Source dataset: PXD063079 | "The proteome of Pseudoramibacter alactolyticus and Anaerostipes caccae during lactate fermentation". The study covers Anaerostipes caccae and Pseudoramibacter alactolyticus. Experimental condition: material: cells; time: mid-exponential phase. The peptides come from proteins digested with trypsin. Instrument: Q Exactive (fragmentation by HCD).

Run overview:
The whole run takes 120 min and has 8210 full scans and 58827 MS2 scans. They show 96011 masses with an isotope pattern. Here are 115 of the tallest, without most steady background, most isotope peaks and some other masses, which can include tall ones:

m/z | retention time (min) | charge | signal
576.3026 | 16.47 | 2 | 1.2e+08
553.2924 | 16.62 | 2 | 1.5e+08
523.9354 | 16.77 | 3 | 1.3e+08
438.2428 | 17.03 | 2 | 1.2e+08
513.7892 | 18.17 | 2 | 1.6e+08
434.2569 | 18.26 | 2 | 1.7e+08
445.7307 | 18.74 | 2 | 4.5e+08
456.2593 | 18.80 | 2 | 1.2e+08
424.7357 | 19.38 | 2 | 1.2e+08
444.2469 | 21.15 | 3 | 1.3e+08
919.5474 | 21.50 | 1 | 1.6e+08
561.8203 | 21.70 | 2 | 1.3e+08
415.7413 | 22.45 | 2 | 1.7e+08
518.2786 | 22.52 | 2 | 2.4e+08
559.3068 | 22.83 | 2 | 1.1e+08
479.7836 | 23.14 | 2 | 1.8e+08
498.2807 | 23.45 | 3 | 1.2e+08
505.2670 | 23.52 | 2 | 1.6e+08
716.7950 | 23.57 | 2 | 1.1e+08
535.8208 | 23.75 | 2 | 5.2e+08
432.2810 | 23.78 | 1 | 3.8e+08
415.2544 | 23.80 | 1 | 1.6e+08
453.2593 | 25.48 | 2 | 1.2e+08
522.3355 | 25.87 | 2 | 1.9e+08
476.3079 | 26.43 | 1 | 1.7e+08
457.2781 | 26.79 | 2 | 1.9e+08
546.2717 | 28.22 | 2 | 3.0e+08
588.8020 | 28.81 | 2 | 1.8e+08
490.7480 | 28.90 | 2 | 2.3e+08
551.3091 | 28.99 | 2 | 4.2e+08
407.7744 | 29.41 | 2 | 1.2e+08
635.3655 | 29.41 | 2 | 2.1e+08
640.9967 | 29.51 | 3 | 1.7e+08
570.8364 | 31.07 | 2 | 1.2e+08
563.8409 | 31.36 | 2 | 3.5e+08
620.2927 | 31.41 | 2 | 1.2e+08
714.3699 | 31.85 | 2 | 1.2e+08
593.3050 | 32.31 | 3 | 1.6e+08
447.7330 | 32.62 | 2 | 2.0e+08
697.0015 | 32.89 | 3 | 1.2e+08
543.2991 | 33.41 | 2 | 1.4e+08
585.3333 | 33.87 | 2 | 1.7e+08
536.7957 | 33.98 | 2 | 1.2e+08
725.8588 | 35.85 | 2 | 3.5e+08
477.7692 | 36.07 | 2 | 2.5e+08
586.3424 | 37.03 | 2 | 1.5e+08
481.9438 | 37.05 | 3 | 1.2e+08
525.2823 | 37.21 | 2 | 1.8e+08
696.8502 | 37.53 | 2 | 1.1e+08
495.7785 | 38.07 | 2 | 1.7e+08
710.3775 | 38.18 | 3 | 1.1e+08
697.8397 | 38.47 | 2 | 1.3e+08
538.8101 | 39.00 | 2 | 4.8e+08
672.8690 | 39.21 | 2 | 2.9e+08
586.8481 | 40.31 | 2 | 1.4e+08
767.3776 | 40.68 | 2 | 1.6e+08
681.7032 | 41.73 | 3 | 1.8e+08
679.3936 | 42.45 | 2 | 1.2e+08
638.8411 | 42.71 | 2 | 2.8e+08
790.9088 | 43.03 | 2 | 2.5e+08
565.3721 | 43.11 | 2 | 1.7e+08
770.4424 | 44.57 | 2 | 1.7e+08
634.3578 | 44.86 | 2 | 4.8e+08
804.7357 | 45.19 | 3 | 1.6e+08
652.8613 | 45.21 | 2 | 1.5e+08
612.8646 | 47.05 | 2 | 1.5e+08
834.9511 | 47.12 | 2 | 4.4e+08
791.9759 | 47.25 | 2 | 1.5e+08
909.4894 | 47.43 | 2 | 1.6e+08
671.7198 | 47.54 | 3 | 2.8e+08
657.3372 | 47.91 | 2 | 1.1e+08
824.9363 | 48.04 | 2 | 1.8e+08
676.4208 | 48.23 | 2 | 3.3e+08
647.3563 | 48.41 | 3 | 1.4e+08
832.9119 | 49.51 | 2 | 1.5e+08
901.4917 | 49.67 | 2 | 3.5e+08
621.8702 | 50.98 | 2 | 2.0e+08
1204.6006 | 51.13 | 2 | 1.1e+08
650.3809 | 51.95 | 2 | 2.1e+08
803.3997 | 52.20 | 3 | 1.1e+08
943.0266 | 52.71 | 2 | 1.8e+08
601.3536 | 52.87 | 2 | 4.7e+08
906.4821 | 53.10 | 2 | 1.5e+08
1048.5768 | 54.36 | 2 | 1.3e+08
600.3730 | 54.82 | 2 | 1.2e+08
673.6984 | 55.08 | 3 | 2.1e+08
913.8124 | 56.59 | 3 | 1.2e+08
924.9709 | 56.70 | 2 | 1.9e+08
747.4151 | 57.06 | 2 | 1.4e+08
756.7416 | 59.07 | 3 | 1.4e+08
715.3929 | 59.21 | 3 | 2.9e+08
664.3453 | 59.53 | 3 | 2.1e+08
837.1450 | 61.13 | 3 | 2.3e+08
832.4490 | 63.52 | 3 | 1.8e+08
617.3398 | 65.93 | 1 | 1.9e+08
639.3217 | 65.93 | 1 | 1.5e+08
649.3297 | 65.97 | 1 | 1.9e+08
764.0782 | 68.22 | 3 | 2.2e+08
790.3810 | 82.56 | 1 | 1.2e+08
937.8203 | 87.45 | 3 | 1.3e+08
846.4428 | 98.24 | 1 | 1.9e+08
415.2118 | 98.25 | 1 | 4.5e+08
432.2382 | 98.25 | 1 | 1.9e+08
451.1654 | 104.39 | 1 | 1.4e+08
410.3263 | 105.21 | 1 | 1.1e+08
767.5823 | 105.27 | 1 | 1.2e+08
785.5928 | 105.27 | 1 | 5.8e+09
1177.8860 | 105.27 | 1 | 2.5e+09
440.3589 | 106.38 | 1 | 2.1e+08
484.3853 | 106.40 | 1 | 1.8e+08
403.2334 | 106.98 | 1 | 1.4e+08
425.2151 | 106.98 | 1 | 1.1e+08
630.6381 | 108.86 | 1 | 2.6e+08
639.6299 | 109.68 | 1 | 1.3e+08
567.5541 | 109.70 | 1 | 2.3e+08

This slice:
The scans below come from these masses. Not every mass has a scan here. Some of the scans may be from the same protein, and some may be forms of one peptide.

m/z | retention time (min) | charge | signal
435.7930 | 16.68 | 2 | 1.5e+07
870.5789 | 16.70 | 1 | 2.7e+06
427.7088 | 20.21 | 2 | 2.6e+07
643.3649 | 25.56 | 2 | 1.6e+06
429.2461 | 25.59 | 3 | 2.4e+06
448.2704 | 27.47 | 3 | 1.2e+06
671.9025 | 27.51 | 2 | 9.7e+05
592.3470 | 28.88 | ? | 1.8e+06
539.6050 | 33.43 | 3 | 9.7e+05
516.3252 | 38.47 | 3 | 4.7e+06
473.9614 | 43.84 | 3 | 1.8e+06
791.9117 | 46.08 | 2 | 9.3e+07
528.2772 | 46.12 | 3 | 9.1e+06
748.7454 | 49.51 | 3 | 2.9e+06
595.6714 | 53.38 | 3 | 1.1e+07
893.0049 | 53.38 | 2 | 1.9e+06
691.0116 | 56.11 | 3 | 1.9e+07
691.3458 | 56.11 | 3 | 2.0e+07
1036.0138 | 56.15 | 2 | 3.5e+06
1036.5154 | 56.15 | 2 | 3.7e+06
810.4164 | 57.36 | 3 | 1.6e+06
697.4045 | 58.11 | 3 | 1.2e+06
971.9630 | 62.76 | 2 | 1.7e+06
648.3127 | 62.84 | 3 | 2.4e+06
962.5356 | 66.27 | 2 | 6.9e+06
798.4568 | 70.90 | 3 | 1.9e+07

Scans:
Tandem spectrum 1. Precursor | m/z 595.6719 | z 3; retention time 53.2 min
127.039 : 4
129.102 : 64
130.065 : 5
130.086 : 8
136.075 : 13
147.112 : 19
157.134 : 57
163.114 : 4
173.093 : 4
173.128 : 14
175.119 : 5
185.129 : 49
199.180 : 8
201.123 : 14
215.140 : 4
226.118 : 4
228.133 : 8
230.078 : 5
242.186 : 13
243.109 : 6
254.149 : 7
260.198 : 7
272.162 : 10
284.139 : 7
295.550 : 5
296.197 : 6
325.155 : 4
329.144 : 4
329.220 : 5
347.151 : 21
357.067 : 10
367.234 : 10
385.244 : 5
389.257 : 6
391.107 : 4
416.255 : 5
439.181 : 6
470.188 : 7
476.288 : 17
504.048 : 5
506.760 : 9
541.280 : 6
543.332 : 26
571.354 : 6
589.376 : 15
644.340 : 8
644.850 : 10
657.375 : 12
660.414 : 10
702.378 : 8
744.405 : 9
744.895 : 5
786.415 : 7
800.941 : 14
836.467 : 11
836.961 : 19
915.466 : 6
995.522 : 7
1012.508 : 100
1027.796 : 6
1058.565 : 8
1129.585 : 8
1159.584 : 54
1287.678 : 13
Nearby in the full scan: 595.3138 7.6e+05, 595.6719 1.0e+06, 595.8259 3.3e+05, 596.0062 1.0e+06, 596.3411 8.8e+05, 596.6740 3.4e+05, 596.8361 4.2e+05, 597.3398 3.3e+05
Fragment annotation:
147.112	y1+ +K
260.198	y2+ +L
543.332	y4+ +PW
657.375	y5+ +N
786.415	y6+ +E
915.466	y7+ +E
1012.508	y8+ +P
506.760	y8++
1159.584	y9+ +F
1287.678	y10+ +K
644.340	y10++
744.405	y12++ +SL
800.941	y13++ +L
836.467	y14++ +A
185.129	b2+ +IA
385.244	b4+ +LS
129.102	y1-H2O+
130.086	y1-NH3+
242.186	y2-H2O+
367.234	b4-H2O+
157.134	a2+
173.128	internal-LS-CO
201.123	internal-LS
254.149	internal-ALS-H2O
272.162	internal-ALS
284.139	internal-PW
329.220	internal-SLK
389.257	internal-LKF
470.188	internal-PEEN
476.288	internal-SLKF
Interpretation: IALSLKFPEENPWLK (prob. 0.99)

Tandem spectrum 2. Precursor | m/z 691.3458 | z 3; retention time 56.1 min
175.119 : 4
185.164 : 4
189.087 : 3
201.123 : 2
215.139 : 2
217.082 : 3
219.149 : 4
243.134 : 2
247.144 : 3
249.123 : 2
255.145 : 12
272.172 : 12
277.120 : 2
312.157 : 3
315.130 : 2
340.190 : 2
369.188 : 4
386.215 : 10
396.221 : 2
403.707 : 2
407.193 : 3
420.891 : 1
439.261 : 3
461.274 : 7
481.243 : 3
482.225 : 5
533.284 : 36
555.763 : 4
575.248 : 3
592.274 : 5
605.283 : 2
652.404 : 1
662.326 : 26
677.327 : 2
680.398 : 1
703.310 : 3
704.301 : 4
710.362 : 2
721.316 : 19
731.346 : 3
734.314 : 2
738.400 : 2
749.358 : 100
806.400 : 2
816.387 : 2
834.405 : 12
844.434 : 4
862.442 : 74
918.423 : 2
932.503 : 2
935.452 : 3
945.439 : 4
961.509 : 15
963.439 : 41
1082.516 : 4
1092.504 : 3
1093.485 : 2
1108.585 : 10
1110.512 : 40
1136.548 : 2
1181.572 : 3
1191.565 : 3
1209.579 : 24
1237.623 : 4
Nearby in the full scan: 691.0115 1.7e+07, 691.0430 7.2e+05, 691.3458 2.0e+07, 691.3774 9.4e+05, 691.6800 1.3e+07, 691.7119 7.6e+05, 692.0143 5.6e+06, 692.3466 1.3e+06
Fragment annotation:
175.119	y1+ +R
272.172	y2+ +P
386.215	y3+ +N
533.284	y4+ +F
662.326	y5+ +E
749.358	y6+ +S
862.442	y7+ +I
961.509	y8+ +V
1108.585	y9+ +F
1237.623	y10+ +E
407.193	b3+ +KYD
592.274	b5+ +GQ
721.316	b6+ +E
834.405	b7+ +I
963.439	b8+ +E
482.225	b8++
1110.512	b9+ +F
555.763	b9++
1209.579	b10+ +V
255.145	y2-NH3+
369.188	y3-NH3+
731.346	y6-H2O+
844.434	y7-H2O+
575.248	b5-NH3+
703.310	b6-H2O+
816.387	b7-H2O+
945.439	b8-H2O+
1092.504	b9-H2O+
1093.485	b9-NH3+
1191.565	b10-H2O+
806.400	a7+
935.452	a8+
1082.516	a9+
189.087	internal-SE-CO
201.123	internal-IS
215.139	internal-EI-CO
217.082	internal-SE
219.149	internal-FV-CO
243.134	internal-EI
247.144	internal-FV
249.123	internal-EF-CO
277.120	internal-EF
315.130	internal-GQE
Interpretation: KYDGQEIEFVISEFNPR via the M+1 peak (prob. 0.99)

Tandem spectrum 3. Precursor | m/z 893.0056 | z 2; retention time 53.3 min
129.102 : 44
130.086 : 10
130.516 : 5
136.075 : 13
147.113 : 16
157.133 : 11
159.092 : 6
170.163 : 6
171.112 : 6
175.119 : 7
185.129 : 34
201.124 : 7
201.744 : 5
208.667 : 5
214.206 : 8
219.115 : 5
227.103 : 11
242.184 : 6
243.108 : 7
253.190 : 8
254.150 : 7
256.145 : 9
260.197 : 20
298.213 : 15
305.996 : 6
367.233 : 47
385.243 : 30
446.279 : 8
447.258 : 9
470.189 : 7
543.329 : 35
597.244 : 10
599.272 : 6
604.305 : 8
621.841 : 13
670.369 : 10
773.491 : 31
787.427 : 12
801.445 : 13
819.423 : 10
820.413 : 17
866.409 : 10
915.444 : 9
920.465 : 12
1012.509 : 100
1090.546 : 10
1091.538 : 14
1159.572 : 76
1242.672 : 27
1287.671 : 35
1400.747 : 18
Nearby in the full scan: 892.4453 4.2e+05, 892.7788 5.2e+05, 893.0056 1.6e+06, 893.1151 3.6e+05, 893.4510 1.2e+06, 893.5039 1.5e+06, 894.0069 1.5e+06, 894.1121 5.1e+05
Same neutral mass as scan 1, in a different charge state and at about the same time. Recurring here: that scan's b2+, b4+, y1+, y2+, y4+, y8+, y9+ and y10+.
Fragment annotation:
147.113	y1+ +K
260.197	y2+ +L
446.279	y3+ +W
543.329	y4+ +P
915.444	y7+ +EEN
1012.509	y8+ +P
1159.572	y9+ +F
1287.671	y10+ +K
1400.747	y11+ +L
185.129	b2+ +IA
298.213	b3+ +L
385.243	b4+ +S
773.491	b7+ +LKF
1242.672	b11+
621.841	b11++
670.369	b12++ +P
129.102	y1-H2O+
130.086	y1-NH3+
242.184	y2-H2O+
367.233	b4-H2O+
157.133	a2+
201.124	internal-LS
227.103	internal-PE
470.189	internal-PEEN
159.092	imm. W
Interpretation: IALSLKFPEENPWLK (prob. 0.99)

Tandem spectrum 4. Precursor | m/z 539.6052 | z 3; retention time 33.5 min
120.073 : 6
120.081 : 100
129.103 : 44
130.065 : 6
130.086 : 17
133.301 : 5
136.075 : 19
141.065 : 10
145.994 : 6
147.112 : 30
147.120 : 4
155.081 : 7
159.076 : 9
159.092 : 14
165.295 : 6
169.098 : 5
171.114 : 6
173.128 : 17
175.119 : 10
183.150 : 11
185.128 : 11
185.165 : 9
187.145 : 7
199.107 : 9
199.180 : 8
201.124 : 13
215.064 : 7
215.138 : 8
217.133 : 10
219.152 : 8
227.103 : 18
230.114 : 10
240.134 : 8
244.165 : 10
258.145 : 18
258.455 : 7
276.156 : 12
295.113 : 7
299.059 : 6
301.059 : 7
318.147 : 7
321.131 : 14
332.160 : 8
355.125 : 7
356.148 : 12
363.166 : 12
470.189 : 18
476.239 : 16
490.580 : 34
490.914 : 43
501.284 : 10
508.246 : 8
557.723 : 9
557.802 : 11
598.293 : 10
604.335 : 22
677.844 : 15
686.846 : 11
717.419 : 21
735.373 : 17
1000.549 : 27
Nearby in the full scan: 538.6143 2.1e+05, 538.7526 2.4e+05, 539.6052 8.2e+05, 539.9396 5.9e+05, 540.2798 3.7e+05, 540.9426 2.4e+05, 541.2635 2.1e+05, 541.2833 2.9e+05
Fragment annotation:
147.112	y1+ +K
276.156	y2+ +E
476.239	y4+ +AE
604.335	y5+ +K
717.419	y6+ +L
1000.549	y8+ +PW
557.802	y9++ +N
686.846	y11++ +EE
735.373	y12++ +P
129.103	y1-H2O+
130.086	y1-NH3+
258.145	y2-H2O+
677.844	y11-H2O++
598.293	b10-NH3++
217.133	a2+
199.107	internal-PE-CO
227.103	internal-PE
356.148	internal-PEE
470.189	internal-PEEN
120.081	imm. F
159.092	imm. W
Interpretation: FPEENPWLKAEEK (prob. 0.99)

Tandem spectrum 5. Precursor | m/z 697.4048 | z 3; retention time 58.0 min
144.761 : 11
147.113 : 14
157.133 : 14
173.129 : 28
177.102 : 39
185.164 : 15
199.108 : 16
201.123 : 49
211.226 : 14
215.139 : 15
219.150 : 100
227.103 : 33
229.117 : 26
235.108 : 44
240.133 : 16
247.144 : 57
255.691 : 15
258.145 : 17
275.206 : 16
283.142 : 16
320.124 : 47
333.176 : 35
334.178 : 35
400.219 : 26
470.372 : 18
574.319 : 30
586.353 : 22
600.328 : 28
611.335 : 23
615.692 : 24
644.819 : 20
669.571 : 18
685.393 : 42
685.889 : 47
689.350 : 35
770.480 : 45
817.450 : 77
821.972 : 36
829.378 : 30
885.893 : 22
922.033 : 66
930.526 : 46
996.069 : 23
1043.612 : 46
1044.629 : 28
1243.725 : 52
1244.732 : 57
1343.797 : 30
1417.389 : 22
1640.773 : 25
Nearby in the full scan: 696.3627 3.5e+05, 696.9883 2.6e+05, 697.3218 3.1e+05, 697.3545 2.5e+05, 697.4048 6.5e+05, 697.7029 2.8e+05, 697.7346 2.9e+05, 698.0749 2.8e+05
Fragment annotation:
147.113	y1+ +K
333.176	y3+ +GE
574.319	y5+ +IQ
689.350	y6+ +D
817.450	y7+ +K
930.526	y8+ +I
1043.612	y9+ +L
1243.725	y11+ +TV
821.972	y15++
922.033	y17++ +SI
247.144	b2+ +VF
334.178	b3+ +S
258.145	y2-H2O+
400.219	y7-H2O++
219.150	a2+
173.129	internal-SI-CO
201.123	internal-SI
229.117	internal-DI
235.108	internal-FS
1244.732	y11+ M+1
Interpretation: VFSIGDKVTVLIKDIQGEK via the M+1 peak (prob. 0.99)

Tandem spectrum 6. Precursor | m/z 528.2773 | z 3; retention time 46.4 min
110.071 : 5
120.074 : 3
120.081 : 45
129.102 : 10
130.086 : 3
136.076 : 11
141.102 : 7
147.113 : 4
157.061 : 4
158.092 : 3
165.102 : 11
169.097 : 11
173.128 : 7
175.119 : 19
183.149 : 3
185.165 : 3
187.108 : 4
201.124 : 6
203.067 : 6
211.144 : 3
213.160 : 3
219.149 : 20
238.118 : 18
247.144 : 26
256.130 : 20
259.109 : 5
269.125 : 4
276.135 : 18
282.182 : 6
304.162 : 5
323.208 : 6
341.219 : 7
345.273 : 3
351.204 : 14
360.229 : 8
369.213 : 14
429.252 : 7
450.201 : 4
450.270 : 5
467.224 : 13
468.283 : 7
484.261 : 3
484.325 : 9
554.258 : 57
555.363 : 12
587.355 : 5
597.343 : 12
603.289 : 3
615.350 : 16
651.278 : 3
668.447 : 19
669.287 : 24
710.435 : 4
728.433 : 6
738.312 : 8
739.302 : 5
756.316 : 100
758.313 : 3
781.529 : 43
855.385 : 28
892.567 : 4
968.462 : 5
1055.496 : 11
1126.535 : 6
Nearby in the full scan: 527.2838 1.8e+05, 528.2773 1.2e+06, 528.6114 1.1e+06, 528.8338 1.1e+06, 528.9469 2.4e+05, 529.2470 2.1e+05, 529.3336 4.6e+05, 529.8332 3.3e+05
Fragment annotation:
175.119	y1+ +R
304.162	y2+ +E
467.224	y3+ +Y
554.258	y4+ +S
669.287	y5+ +D
756.316	y6+ +S
855.385	y7+ +V
968.462	y8+ +L
1055.496	y9+ +S
1126.535	y10+ +A
247.144	b2+ +VF
360.229	b3+ +I
615.350	b6+ +PAS
728.433	b7+ +L
158.092	y1-NH3+
450.201	y3-NH3+
651.278	y5-H2O+
738.312	y6-H2O+
603.289	y11-H2O++
597.343	b6-H2O+
219.149	a2+
587.355	a6+
141.102	internal-PA-CO
169.097	internal-PA
173.128	internal-SL-CO
183.149	internal-IP-CO
185.165	internal-LV-CO
187.108	internal-VS
201.124	internal-SL
203.067	internal-SD
211.144	internal-IP
213.160	internal-LV
238.118	internal-PAS-H2O
256.130	internal-PAS
282.182	internal-IPA
369.213	internal-IPAS
429.252	internal-FIPA
468.283	internal-PASLV
120.081	imm. F
136.076	imm. Y
Interpretation: VFIPASLVSDSYER (prob. 0.99)
Likely interfering peptide: FQLLAPIVR (2+, m/z 528.83): b2+ 276.135, y4+ 484.325, y5+ 555.363, y6+ 668.447, y7+ 781.529

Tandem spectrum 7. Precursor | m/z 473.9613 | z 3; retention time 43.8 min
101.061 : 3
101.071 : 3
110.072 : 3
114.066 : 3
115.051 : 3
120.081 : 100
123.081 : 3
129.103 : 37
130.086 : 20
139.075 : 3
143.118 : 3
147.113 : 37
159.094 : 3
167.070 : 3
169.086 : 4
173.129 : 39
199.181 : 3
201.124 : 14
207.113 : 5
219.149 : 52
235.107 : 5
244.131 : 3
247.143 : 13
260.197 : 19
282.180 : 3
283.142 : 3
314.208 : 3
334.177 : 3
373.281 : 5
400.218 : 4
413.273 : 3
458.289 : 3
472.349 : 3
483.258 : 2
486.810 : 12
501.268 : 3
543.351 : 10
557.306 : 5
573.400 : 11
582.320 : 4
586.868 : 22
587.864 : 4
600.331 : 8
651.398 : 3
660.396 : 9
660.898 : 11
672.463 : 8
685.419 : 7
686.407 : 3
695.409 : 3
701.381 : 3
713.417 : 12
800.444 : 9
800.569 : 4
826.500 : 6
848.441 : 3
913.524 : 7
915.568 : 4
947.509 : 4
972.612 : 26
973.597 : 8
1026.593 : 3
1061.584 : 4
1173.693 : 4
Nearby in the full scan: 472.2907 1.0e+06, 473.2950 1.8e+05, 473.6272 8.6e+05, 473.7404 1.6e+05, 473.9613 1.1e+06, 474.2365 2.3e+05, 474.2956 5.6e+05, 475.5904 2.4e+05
Fragment annotation:
147.113	y1+ +K
260.197	y2+ +I
373.281	y3+ +L
472.349	y4+ +V
573.400	y5+ +T
672.463	y6+ +V
800.569	y7+ +K
972.612	y9+ +GD
486.810	y9++
543.351	y10++ +I
586.868	y11++ +S
660.396	y12++ +F
247.143	b2+ +VF
334.177	b3+ +S
947.509	b9+
129.103	y1-H2O+
130.086	y1-NH3+
651.398	y12-H2O++
219.149	a2+
173.129	internal-SI-CO
201.124	internal-SI
207.113	internal-FS-CO
235.107	internal-FS
244.131	internal-DK
314.208	internal-TVL
400.218	internal-GDKV
413.273	internal-VTVL
120.081	imm. F
660.898	y12++ M+1
Interpretation: VFSIGDKVTVLIK via the M+1 peak (prob. 0.99)

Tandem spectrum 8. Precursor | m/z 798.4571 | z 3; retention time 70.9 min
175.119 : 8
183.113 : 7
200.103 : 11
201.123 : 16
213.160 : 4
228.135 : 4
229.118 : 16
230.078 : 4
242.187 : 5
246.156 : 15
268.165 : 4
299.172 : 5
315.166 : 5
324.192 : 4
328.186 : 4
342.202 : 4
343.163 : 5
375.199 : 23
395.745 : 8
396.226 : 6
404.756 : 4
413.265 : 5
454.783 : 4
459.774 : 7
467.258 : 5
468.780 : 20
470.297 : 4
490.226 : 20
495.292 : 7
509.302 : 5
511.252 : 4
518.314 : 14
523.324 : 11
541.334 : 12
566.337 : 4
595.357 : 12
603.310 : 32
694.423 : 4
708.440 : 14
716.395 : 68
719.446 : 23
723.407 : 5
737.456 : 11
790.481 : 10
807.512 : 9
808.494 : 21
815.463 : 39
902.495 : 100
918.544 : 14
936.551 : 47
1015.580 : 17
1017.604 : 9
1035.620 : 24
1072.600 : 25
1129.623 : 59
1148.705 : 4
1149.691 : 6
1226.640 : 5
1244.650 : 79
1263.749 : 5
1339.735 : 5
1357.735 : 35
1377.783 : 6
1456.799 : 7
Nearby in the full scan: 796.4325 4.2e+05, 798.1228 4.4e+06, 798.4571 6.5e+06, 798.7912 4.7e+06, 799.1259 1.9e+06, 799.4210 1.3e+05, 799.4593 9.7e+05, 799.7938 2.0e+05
Fragment annotation:
175.119	y1+ +R
246.156	y2+ +A
375.199	y3+ +E
490.226	y4+ +D
603.310	y5+ +I
716.395	y6+ +I
815.463	y7+ +V
902.495	y8+ +S
1015.580	y9+ +L
1072.600	y10+ +G
1129.623	y11+ +G
1244.650	y12+ +D
1357.735	y13+ +L
1456.799	y14+ +V
229.118	b2+ +EV
342.202	b3+ +L
470.297	b4+ +K
541.334	b5+ +A
737.456	b7+ +PV
808.494	b8+ +A
936.551	b9+ +Q
468.780	b9++
1035.620	b10+ +V
518.314	b10++
1148.705	b11+ +L
1377.783	b14+ +DGG
1226.640	y12-H2O+
1339.735	y13-H2O+
324.192	b3-H2O+
523.324	b5-H2O+
719.446	b7-H2O+
790.481	b8-H2O+
395.745	b8-H2O++
918.544	b9-H2O+
459.774	b9-H2O++
1017.604	b10-H2O+
566.337	b11-NH3++
201.123	a2+
200.103	internal-AQ
213.160	internal-VL
228.135	internal-QV
230.078	internal-DGG
242.187	internal-LK
268.165	internal-APV
299.172	internal-VAQ
315.166	internal-GGLS
328.186	internal-VLD
343.163	internal-LDGG
396.226	internal-PVAQ
495.292	internal-PVAQV
Interpretation: EVLKAPVAQVLDGGLSVIIDEAR via the M+1 peak (prob. 0.99)

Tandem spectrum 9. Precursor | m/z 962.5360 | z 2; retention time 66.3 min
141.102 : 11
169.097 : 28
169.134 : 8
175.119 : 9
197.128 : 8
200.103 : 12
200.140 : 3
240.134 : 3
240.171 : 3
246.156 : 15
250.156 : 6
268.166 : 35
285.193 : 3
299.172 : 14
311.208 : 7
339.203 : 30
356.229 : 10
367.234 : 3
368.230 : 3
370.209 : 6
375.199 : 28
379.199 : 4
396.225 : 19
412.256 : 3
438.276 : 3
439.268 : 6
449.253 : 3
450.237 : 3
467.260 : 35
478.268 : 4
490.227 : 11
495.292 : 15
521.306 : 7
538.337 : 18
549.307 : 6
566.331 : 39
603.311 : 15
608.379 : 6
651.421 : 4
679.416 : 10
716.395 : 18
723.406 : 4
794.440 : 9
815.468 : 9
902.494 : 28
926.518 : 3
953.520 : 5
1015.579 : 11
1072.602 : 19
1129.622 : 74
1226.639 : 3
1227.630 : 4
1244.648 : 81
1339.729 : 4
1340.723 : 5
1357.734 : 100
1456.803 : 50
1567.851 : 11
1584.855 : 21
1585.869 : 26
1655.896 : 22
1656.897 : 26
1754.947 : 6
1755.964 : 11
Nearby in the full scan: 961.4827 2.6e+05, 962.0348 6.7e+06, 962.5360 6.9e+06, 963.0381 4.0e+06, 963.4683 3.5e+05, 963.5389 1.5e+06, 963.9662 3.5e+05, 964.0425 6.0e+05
Fragment annotation:
175.119	y1+ +R
246.156	y2+ +A
375.199	y3+ +E
490.227	y4+ +D
603.311	y5+ +I
716.395	y6+ +I
815.468	y7+ +V
902.494	y8+ +S
1015.579	y9+ +L
1072.602	y10+ +G
1129.622	y11+ +G
1244.648	y12+ +D
1357.734	y13+ +L
1456.803	y14+ +V
1584.855	y15+ +Q
1655.896	y16+ +A
926.518	y18++ +PV
169.097	b2+ +AP
268.166	b3+ +V
339.203	b4+ +A
467.260	b5+ +Q
566.331	b6+ +V
679.416	b7+ +L
794.440	b8+ +D
1226.639	y12-H2O+
1227.630	y12-NH3+
1339.729	y13-H2O+
250.156	b3-H2O+
449.253	b5-H2O+
450.237	b5-NH3+
549.307	b6-NH3+
141.102	a2+
240.171	a3+
311.208	a4+
439.268	a5+
538.337	a6+
651.421	a7+
953.520	precursor-NH3++
169.134	internal-PV-CO
197.128	internal-PV
200.103	internal-AQ
299.172	internal-VAQ
396.225	internal-PVAQ
412.256	internal-AQVL
495.292	internal-PVAQV
608.379	internal-PVAQVL
1340.723	y13-H2O+ M+1
1585.869	y15+ M+1
1656.897	y16+ M+1
Interpretation: APVAQVLDGGLSVIIDEAR via the M+1 peak (prob. 0.99)

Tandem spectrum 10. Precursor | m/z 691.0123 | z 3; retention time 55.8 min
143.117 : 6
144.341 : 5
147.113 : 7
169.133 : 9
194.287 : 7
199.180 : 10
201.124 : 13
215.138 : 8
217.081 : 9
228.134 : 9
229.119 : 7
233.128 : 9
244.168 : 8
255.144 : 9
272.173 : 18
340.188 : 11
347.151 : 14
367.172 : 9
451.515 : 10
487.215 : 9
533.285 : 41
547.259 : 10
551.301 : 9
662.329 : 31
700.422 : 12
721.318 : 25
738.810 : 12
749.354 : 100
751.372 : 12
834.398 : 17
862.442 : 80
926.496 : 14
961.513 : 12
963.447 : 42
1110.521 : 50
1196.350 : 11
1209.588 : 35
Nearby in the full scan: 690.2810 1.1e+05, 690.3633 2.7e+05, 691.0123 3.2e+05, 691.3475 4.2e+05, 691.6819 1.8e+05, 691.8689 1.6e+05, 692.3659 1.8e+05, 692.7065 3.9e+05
Fragment annotation:
272.173	y2+ +PR
533.285	y4+ +FN
662.329	y5+ +E
749.354	y6+ +S
862.442	y7+ +I
961.513	y8+ +V
721.318	b6+
834.398	b7+ +I
963.447	b8+ +E
1110.521	b9+ +F
1209.588	b10+ +V
255.144	y2-NH3+
201.124	internal-IS
217.081	internal-SE
Interpretation: KYDGQEIEFVISEFNPR (prob. 0.99)

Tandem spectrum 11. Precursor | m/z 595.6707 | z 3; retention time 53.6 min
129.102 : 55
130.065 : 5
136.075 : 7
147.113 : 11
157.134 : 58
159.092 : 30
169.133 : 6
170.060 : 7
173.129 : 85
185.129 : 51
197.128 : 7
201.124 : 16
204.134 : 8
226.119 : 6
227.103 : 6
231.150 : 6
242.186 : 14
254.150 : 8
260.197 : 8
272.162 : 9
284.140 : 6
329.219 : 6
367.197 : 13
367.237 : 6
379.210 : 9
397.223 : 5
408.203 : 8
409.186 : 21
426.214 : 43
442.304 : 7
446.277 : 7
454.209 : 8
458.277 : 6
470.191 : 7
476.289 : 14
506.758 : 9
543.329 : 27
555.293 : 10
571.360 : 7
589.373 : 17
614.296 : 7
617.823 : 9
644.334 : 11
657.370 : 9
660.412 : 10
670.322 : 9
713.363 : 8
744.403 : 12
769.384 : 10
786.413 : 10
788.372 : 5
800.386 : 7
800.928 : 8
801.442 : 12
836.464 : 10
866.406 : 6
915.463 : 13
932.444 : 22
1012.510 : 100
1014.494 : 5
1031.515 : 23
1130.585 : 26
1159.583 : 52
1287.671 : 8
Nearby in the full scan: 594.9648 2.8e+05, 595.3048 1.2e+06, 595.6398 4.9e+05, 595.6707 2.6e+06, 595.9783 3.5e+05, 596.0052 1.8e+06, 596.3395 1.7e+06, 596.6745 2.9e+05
The same precursor as scan 1 and at about the same time. Recurring here: that scan's y7+, y8+, y8++, y9+, y10+, y10++, y12++ and y14++.
Fragment annotation:
147.113	y1+ +K
260.197	y2+ +L
446.277	y3+ +W
543.329	y4+ +P
657.370	y5+ +N
786.413	y6+ +E
915.463	y7+ +E
1012.510	y8+ +P
506.758	y8++
1159.583	y9+ +F
1287.671	y10+ +K
644.334	y10++
744.403	y12++ +SL
836.464	y14++ +AL
185.129	b2+ +IA
129.102	y1-H2O+
242.186	y2-H2O+
769.384	y6-NH3+
367.237	b4-H2O+
157.134	a2+
173.129	internal-LS-CO
201.124	internal-LS
227.103	internal-PE
254.150	internal-ALS-H2O
272.162	internal-ALS
284.140	internal-PW
329.219	internal-SLK
397.223	internal-PWL
442.304	internal-LSLK
470.191	internal-PEEN
476.289	internal-SLKF
159.092	imm. W
Interpretation: IALSLKFPEENPWLK (prob. 0.99)

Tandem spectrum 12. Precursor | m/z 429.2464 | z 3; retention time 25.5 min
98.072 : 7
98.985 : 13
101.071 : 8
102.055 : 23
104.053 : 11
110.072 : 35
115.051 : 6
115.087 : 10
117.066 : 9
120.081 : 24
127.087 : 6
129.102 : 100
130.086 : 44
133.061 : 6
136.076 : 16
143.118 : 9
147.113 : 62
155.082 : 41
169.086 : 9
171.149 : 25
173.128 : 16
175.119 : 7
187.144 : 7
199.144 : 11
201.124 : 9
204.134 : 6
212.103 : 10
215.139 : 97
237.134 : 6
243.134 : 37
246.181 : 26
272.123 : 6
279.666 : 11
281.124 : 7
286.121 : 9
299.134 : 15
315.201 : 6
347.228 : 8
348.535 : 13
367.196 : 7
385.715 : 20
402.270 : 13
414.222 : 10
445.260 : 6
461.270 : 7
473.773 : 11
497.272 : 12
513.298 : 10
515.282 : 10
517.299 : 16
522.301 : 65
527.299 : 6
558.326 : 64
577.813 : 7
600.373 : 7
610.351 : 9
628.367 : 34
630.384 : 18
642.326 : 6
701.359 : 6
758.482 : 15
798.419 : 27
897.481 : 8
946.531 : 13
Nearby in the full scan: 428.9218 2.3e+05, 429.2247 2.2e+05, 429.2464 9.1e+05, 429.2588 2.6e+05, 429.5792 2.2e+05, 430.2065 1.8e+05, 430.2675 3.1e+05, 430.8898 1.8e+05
Fragment annotation:
147.113	y1+ +K
246.181	y2+ +V
173.128	y3++ +V
402.270	y4+ +G
517.299	y5+ +D
630.384	y6+ +I
758.482	y7+ +K
445.260	y8++ +M
946.531	y9+ +G
473.773	y9++
522.301	y10++ +P
348.535	y10+++
243.134	b2+ +IE
129.102	y1-H2O+
130.086	y1-NH3+
513.298	y10-H2O++
577.813	y11-H2O++
215.139	a2+
272.123	internal-DGV
286.121	internal-PGM
527.299	internal-PGMKI
642.326	internal-PGMKID
102.055	imm. E
104.053	imm. M
Interpretation: IEPGMKIDGVVK (prob. 0.99)

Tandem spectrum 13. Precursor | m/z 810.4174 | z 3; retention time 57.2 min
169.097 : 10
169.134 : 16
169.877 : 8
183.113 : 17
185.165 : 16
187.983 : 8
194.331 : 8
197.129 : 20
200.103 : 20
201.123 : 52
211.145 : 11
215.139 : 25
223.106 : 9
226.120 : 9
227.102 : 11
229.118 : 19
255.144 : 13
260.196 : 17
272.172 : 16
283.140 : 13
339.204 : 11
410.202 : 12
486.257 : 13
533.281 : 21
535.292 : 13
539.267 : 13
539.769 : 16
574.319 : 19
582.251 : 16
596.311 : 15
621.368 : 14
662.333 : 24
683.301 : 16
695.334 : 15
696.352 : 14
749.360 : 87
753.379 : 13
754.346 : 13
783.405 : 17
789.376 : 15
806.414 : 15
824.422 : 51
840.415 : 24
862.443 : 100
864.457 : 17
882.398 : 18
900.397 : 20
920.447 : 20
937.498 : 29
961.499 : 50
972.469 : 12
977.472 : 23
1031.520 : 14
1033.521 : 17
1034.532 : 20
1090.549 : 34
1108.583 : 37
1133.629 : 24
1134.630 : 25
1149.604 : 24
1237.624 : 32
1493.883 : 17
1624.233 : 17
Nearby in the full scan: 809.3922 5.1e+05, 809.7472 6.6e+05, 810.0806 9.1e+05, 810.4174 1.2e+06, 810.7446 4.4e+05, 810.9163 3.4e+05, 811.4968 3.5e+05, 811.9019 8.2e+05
Fragment annotation:
272.172	y2+ +PR
533.281	y4+ +FN
662.333	y5+ +E
749.360	y6+ +S
862.443	y7+ +I
1108.583	y9+ +FV
1237.624	y10+ +E
229.118	b2+ +DL
539.267	b9++
783.405	b13++
255.144	y2-NH3+
339.204	b3-H2O+
201.123	a2+
535.292	internal-KKYD
539.769	b9++ M+1
Interpretation: DLKKYDGQEIEFVISEFNPR via the M+2 peak (prob. 0.99)

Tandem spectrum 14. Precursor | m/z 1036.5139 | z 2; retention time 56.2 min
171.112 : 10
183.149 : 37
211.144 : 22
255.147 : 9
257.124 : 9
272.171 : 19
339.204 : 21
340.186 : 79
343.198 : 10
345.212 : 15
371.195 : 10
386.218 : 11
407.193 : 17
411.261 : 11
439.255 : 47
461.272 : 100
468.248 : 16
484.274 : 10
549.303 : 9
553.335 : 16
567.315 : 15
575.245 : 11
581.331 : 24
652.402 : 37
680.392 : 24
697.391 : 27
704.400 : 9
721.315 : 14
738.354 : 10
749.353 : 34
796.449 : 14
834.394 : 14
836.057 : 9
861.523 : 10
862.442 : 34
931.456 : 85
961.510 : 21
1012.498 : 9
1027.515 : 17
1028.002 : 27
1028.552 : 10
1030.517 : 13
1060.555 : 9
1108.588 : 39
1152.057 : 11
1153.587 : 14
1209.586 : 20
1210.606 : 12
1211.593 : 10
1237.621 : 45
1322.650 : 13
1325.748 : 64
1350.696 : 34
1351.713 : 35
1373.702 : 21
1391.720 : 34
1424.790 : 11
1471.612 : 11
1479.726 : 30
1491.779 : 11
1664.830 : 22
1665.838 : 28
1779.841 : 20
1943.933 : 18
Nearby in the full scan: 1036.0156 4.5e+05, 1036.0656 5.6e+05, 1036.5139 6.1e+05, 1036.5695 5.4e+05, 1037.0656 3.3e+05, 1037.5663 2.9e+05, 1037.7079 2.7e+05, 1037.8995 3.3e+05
Fragment annotation:
272.171	y2+ +PR
386.218	y3+ +N
749.353	y6+ +SEF
862.442	y7+ +I
961.510	y8+ +V
1108.588	y9+ +F
1237.621	y10+ +E
1350.696	y11+ +I
1479.726	y12+ +E
1664.830	y14+ +GQ
1779.841	y15+ +D
407.193	b3+ +KYD
721.315	b6+ +GQE
834.394	b7+ +I
1209.586	b10+ +EFV
1322.650	b11+ +I
255.147	y2-NH3+
575.245	b5-NH3+
1027.515	precursor-NH3++
371.195	internal-QEI
1665.838	y14+ M+1
Interpretation: KYDGQEIEFVISEFNPR via the M+1 peak (prob. 0.99)

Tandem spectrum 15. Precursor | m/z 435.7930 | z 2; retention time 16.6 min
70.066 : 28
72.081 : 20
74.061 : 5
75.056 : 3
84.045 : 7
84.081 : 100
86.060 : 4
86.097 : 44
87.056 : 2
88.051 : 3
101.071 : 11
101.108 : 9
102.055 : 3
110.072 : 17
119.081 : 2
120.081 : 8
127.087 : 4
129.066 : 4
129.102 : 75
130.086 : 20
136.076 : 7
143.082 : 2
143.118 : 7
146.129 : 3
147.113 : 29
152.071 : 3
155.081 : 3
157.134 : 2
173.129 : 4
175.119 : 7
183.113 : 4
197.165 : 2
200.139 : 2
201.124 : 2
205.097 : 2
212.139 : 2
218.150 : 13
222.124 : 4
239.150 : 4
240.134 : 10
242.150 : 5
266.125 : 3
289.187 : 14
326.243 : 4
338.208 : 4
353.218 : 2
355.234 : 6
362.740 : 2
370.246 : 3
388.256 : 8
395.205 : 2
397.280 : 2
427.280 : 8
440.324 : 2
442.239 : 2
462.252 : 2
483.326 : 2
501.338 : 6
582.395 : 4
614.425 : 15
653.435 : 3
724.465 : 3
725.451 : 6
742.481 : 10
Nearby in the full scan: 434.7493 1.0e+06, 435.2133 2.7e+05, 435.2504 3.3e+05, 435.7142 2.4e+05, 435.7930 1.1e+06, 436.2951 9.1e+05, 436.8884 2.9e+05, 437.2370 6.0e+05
Fragment annotation:
147.113	y1+ +K
218.150	y2+ +A
289.187	y3+ +A
388.256	y4+ +V
501.338	y5+ +L
614.425	y6+ +L
742.481	y7+ +Q
370.246	b3+ +KQL
483.326	b4+ +L
582.395	b5+ +V
653.435	b6+ +A
724.465	b7+ +A
362.740	b7++
129.102	y1-H2O+
130.086	y1-NH3+
200.139	y2-H2O+
201.124	y2-NH3+
725.451	y7-NH3+
239.150	b2-H2O+
240.134	b2-NH3+
353.218	b3-NH3+
101.108	a1+
427.280	precursor-NH3++
242.150	internal-VAA
326.243	internal-LLV
355.234	internal-QLL
397.280	internal-LLVA
72.081	imm. V
84.045	imm. Q-NH3
84.081	imm. K-NH3
86.097	imm. L/I
101.071	imm. Q
Interpretation: KQLLVAAK (prob. 0.99)

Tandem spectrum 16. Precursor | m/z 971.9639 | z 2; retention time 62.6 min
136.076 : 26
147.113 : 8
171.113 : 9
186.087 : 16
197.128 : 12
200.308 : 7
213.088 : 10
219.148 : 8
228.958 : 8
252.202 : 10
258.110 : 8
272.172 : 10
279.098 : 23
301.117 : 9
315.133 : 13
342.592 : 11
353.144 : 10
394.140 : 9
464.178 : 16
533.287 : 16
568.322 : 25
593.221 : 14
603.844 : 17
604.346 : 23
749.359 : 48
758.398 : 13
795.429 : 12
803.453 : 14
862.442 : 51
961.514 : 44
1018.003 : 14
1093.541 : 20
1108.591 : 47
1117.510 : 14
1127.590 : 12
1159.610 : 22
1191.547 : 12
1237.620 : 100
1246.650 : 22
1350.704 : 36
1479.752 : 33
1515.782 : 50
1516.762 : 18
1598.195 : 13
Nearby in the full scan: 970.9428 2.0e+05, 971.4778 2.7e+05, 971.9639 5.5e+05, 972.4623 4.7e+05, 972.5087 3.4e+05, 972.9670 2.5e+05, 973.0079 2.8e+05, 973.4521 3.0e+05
Relative to scan 10, this peptide measures about 128.10 Da lighter. The peaks in common include scan 10's y2+, y4+, y6+, y7+ and y8+. Moved by the same mass: that scan's b6+ to 593.221 (b5+ here).
Fragment annotation:
272.172	y2+ +PR
533.287	y4+ +FN
749.359	y6+ +SE
862.442	y7+ +I
961.514	y8+ +V
1237.620	y10+ +EF
1350.704	y11+ +I
1479.752	y12+ +E
279.098	b2+ +YD
464.178	b4+ +GQ
593.221	b5+ +E
186.087	internal-GQ
258.110	internal-QE
301.117	internal-DGQ
315.133	internal-GQE
136.076	imm. Y
Interpretation: YDGQEIEFVISEFNPR (prob. 0.99)

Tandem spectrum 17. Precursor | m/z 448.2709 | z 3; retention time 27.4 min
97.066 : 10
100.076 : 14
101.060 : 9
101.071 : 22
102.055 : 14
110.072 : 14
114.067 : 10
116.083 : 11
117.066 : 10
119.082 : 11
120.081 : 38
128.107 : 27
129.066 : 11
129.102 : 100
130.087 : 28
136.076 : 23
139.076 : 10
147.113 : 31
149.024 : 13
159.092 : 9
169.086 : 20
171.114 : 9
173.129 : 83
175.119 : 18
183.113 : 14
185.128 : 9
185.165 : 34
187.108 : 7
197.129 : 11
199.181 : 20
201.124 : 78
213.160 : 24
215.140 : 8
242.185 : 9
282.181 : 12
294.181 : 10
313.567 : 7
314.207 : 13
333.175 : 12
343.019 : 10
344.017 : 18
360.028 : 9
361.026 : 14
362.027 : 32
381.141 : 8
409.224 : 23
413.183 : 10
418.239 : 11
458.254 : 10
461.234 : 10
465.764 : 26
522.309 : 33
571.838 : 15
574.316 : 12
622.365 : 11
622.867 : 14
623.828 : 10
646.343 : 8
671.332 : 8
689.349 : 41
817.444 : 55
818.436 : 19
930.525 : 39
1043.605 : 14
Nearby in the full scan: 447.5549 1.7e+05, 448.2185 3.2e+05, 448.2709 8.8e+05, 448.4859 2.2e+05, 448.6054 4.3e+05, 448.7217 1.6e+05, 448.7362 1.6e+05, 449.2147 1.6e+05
Fragment annotation:
147.113	y1+ +K
333.175	y3+ +GE
461.234	y4+ +Q
574.316	y5+ +I
689.349	y6+ +D
817.444	y7+ +K
409.224	y7++
930.525	y8+ +I
465.764	y8++
1043.605	y9+ +L
522.309	y9++
571.838	y10++ +V
622.365	y11++ +T
201.124	b2+ +VT
129.102	y1-H2O+
130.087	y1-NH3+
671.332	y6-H2O+
183.113	b2-H2O+
282.181	b3-H2O+
173.129	a2+
185.165	internal-VL-CO
213.160	internal-VL
242.185	internal-IK
314.207	internal-TVL
101.071	imm. Q
102.055	imm. E
622.867	y11++ M+1
Interpretation: VTVLIKDIQGEK (prob. 0.99)

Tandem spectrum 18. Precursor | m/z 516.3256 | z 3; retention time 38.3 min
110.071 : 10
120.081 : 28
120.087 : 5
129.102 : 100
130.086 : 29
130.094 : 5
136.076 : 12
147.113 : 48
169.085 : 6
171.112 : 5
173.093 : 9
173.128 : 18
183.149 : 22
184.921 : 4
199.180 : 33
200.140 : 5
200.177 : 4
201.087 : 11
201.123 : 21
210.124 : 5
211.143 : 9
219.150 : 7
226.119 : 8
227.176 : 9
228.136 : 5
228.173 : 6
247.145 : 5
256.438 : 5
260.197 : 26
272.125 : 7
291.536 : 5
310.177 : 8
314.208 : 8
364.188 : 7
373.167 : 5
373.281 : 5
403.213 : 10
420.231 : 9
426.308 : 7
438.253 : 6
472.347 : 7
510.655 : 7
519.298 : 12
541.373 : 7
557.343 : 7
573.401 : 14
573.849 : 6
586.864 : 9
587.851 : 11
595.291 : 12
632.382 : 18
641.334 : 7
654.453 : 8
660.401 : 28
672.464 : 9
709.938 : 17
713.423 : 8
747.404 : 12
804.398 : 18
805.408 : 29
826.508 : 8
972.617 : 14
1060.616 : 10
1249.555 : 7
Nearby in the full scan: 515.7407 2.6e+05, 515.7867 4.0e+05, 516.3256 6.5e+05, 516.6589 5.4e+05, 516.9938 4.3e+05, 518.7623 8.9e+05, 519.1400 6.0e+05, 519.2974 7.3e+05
Fragment annotation:
147.113	y1+ +K
260.197	y2+ +I
373.281	y3+ +L
472.347	y4+ +V
573.401	y5+ +T
672.464	y6+ +V
972.617	y9+ +GDK
586.864	y11++ +SI
660.401	y12++ +F
709.938	y13++ +V
228.173	b2+ +KV
632.382	b6+
747.404	b7+ +D
438.253	b8++ +K
587.851	b11++ +VTV
129.102	y1-H2O+
130.086	y1-NH3+
654.453	y6-H2O+
211.143	b2-NH3+
557.343	b5-H2O+
200.177	a2+
510.655	precursor-NH3+++
314.208	internal-TVL
120.081	imm. F
Interpretation: KVFSIGDKVTVLIK (prob. 0.99)

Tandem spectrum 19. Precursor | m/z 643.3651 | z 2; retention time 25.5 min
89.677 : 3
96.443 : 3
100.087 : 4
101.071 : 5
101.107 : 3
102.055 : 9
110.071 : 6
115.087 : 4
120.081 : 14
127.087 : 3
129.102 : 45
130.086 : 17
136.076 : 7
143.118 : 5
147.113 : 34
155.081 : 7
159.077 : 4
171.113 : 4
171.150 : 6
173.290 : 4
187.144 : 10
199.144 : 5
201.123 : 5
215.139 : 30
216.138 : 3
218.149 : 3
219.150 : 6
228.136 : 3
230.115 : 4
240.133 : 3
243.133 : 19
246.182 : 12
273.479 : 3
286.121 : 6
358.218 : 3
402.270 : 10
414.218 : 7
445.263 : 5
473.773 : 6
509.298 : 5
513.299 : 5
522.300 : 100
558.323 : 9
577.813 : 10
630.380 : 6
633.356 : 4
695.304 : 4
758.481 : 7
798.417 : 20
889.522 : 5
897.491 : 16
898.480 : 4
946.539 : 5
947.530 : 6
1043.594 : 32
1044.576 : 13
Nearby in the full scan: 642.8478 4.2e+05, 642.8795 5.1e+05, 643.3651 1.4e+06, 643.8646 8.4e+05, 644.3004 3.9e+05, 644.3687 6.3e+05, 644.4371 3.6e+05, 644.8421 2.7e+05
The same neutral mass as scan 12, in a different charge state and at about the same time. The peaks in common include scan 12's y2+, y4+, y6+, y7+, y8++, y9+, y9++ and y10++.
Fragment annotation:
147.113	y1+ +K
246.182	y2+ +V
402.270	y4+ +GV
630.380	y6+ +ID
758.481	y7+ +K
889.522	y8+ +M
445.263	y8++
946.539	y9+ +G
473.773	y9++
1043.594	y10+ +P
522.300	y10++
243.133	b2+ +IE
129.102	y1-H2O+
130.086	y1-NH3+
513.299	y10-H2O++
577.813	y11-H2O++
215.139	a2+
127.087	internal-PG-CO
155.081	internal-PG
171.150	internal-VV-CO
199.144	internal-VV
286.121	internal-PGM
414.218	internal-PGMK
101.107	imm. K
102.055	imm. E
Interpretation: IEPGMKIDGVVK (prob. 0.99)

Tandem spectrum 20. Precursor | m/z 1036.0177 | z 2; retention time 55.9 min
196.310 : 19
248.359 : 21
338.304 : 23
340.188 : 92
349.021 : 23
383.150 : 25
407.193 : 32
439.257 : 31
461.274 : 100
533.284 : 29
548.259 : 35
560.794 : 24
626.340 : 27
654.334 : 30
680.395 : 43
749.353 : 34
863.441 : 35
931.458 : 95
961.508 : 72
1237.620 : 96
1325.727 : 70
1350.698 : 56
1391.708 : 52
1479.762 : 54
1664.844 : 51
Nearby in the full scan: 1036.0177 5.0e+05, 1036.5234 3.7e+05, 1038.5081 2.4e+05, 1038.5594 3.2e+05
The same neutral mass as scan 10, in a different charge state and at about the same time. Recurring here: that scan's y4+, y6+ and y8+.
Fragment annotation:
533.284	y4+
749.353	y6+ +SE
961.508	y8+ +VI
1237.620	y10+ +EF
1350.698	y11+ +I
1479.762	y12+ +E
1664.844	y14+ +GQ
407.193	b3+ +KYD
1391.708	b12-H2O+
Interpretation: KYDGQEIEFVISEFNPR (prob. 0.90)

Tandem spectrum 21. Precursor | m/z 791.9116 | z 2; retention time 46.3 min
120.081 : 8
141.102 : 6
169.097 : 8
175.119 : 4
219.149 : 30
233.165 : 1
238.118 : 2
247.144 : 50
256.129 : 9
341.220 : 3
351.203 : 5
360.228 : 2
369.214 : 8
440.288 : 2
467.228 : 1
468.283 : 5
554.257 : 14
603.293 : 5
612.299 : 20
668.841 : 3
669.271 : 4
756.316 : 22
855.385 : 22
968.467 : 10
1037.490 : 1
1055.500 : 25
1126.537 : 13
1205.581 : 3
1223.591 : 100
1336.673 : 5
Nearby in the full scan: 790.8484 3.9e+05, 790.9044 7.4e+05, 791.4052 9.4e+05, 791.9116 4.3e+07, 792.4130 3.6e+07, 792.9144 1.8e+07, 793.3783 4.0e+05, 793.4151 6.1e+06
The same neutral mass as scan 6, at another charge and at about the same time. The peaks in common include that scan's y1+, y3+, y4+, y6+, y7+, y8+, y9+ and y10+.
Fragment annotation:
175.119	y1+ +R
467.228	y3+ +YE
554.257	y4+ +S
756.316	y6+ +SD
855.385	y7+ +V
968.467	y8+ +L
1055.500	y9+ +S
1126.537	y10+ +A
1223.591	y11+ +P
612.299	y11++
1336.673	y12+ +I
668.841	y12++
247.144	b2+ +VF
360.228	b3+ +I
1037.490	y9-H2O+
1205.581	y11-H2O+
603.293	y11-H2O++
219.149	a2+
141.102	internal-PA-CO
169.097	internal-PA
238.118	internal-PAS-H2O
256.129	internal-PAS
369.214	internal-IPAS
468.283	internal-PASLV
120.081	imm. F
Interpretation: VFIPASLVSDSYER (prob. 0.99)

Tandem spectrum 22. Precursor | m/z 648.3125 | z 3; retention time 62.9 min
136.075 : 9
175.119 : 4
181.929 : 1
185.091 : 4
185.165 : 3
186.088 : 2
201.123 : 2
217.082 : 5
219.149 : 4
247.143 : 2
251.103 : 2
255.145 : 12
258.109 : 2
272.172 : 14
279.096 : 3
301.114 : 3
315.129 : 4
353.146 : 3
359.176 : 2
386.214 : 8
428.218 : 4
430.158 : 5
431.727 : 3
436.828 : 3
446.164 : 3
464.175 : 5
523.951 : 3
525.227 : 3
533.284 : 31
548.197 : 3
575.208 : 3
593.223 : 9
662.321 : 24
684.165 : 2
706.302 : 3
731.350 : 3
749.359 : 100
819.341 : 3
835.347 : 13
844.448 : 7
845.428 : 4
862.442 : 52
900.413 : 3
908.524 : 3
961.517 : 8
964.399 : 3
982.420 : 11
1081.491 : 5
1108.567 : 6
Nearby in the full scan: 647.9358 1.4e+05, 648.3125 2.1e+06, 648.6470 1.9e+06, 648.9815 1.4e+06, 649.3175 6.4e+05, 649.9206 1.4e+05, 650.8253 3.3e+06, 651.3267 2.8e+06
The same neutral mass as scan 16, at another charge and at about the same time. The peaks in common include scan 16's b2+, b4+, b5+, y2+, y4+, y6+, y7+ and y8+.
Fragment annotation:
175.119	y1+ +R
272.172	y2+ +P
386.214	y3+ +N
533.284	y4+ +F
662.321	y5+ +E
749.359	y6+ +S
862.442	y7+ +I
431.727	y7++
961.517	y8+ +V
1108.567	y9+ +F
279.096	b2+ +YD
464.175	b4+ +GQ
593.223	b5+ +E
706.302	b6+ +I
835.347	b7+ +E
982.420	b8+ +F
1081.491	b9+ +V
255.145	y2-NH3+
731.350	y6-H2O+
844.448	y7-H2O+
845.428	y7-NH3+
446.164	b4-H2O+
575.208	b5-H2O+
964.399	b8-H2O+
251.103	a2+
186.088	internal-GQ
201.123	internal-IS
217.082	internal-SE
219.149	internal-FV-CO
247.143	internal-FV
258.109	internal-QE
301.114	internal-DGQ
315.129	internal-GQE
428.218	internal-GQEI
430.158	internal-DGQE
136.075	imm. Y
Interpretation: YDGQEIEFVISEFNPR (prob. 0.99)

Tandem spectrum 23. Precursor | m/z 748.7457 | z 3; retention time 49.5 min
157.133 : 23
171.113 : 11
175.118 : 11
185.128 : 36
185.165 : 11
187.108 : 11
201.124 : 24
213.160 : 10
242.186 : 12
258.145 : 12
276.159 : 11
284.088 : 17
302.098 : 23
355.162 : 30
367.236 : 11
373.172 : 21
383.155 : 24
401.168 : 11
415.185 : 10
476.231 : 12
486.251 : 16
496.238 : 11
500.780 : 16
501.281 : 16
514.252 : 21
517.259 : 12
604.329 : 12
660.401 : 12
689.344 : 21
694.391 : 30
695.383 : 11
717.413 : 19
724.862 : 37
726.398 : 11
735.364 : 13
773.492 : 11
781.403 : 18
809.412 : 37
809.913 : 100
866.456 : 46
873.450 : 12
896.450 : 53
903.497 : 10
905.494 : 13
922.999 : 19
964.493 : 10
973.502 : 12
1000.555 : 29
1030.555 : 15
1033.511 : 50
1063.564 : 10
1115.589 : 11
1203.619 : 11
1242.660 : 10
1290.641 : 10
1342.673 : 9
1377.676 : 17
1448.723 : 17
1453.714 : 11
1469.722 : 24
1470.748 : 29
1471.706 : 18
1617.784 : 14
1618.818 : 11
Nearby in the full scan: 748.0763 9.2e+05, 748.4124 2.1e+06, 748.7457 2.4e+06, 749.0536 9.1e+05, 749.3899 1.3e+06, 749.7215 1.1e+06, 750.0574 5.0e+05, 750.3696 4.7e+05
Fragment annotation:
276.159	y2+ +EK
476.231	y4+ +AE
604.329	y5+ +K
717.413	y6+ +L
903.497	y7+ +W
1000.555	y8+ +P
500.780	y8++
1469.722	y12+
735.364	y12++
185.128	b2+ +IA
773.492	b7+
1242.660	b11+
258.145	y2-H2O+
964.493	y16-NH3++
367.236	b4-H2O+
157.133	a2+
501.281	y8++ M+1
Interpretation: IALSLKFPEENPWLKAEEK via the M+2 peak (prob. 0.90)

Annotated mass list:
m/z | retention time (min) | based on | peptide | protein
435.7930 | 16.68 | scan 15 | KQLLVAAK | ispH
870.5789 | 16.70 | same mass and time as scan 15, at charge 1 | KQLLVAAK | ispH
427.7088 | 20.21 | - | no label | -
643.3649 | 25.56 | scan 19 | IEPGMKIDGVVK | ispH
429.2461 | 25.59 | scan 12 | IEPGMKIDGVVK | ispH
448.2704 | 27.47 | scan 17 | VTVLIKDIQGEK | ispH
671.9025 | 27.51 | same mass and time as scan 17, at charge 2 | VTVLIKDIQGEK | ispH
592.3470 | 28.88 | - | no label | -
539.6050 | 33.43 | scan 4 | FPEENPWLKAEEK | ispH
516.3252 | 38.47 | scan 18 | KVFSIGDKVTVLIK | ispH
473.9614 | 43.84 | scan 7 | VFSIGDKVTVLIK via the M+1 peak | ispH
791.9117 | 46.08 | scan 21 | VFIPASLVSDSYER | ispH
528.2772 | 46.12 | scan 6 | VFIPASLVSDSYER | ispH
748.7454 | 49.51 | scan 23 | IALSLKFPEENPWLKAEEK via the M+2 peak | ispH
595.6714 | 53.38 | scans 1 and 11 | IALSLKFPEENPWLK | ispH
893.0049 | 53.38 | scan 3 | IALSLKFPEENPWLK | ispH
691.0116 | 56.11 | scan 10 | KYDGQEIEFVISEFNPR | ispH
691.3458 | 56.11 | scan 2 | KYDGQEIEFVISEFNPR via the M+1 peak | ispH
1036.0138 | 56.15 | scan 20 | KYDGQEIEFVISEFNPR | ispH
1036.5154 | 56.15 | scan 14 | KYDGQEIEFVISEFNPR via the M+1 peak | ispH
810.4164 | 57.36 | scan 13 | DLKKYDGQEIEFVISEFNPR via the M+2 peak | ispH
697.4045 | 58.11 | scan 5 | VFSIGDKVTVLIKDIQGEK via the M+1 peak | ispH
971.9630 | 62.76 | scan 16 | YDGQEIEFVISEFNPR | ispH
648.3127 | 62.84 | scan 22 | YDGQEIEFVISEFNPR | ispH
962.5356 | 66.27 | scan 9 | APVAQVLDGGLSVIIDEAR via the M+1 peak | ispH
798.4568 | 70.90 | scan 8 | EVLKAPVAQVLDGGLSVIIDEAR via the M+1 peak | ispH

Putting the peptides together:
- Scans 1, 2, 3, 4, 5, 6, 7, 8, 9, 10, 11, 12, 13, 14, 15, 16, 17, 18, 19, 20, 21, 22 and 23: 15 peptides of 4-hydroxy-3-methylbut-2-enyl diphosphate reductase (ispH, B0MJ43, Anaerostipes caccae). These scans cover residues 384-440, 449-456, 467-478 and 511-549 of its 633 residues.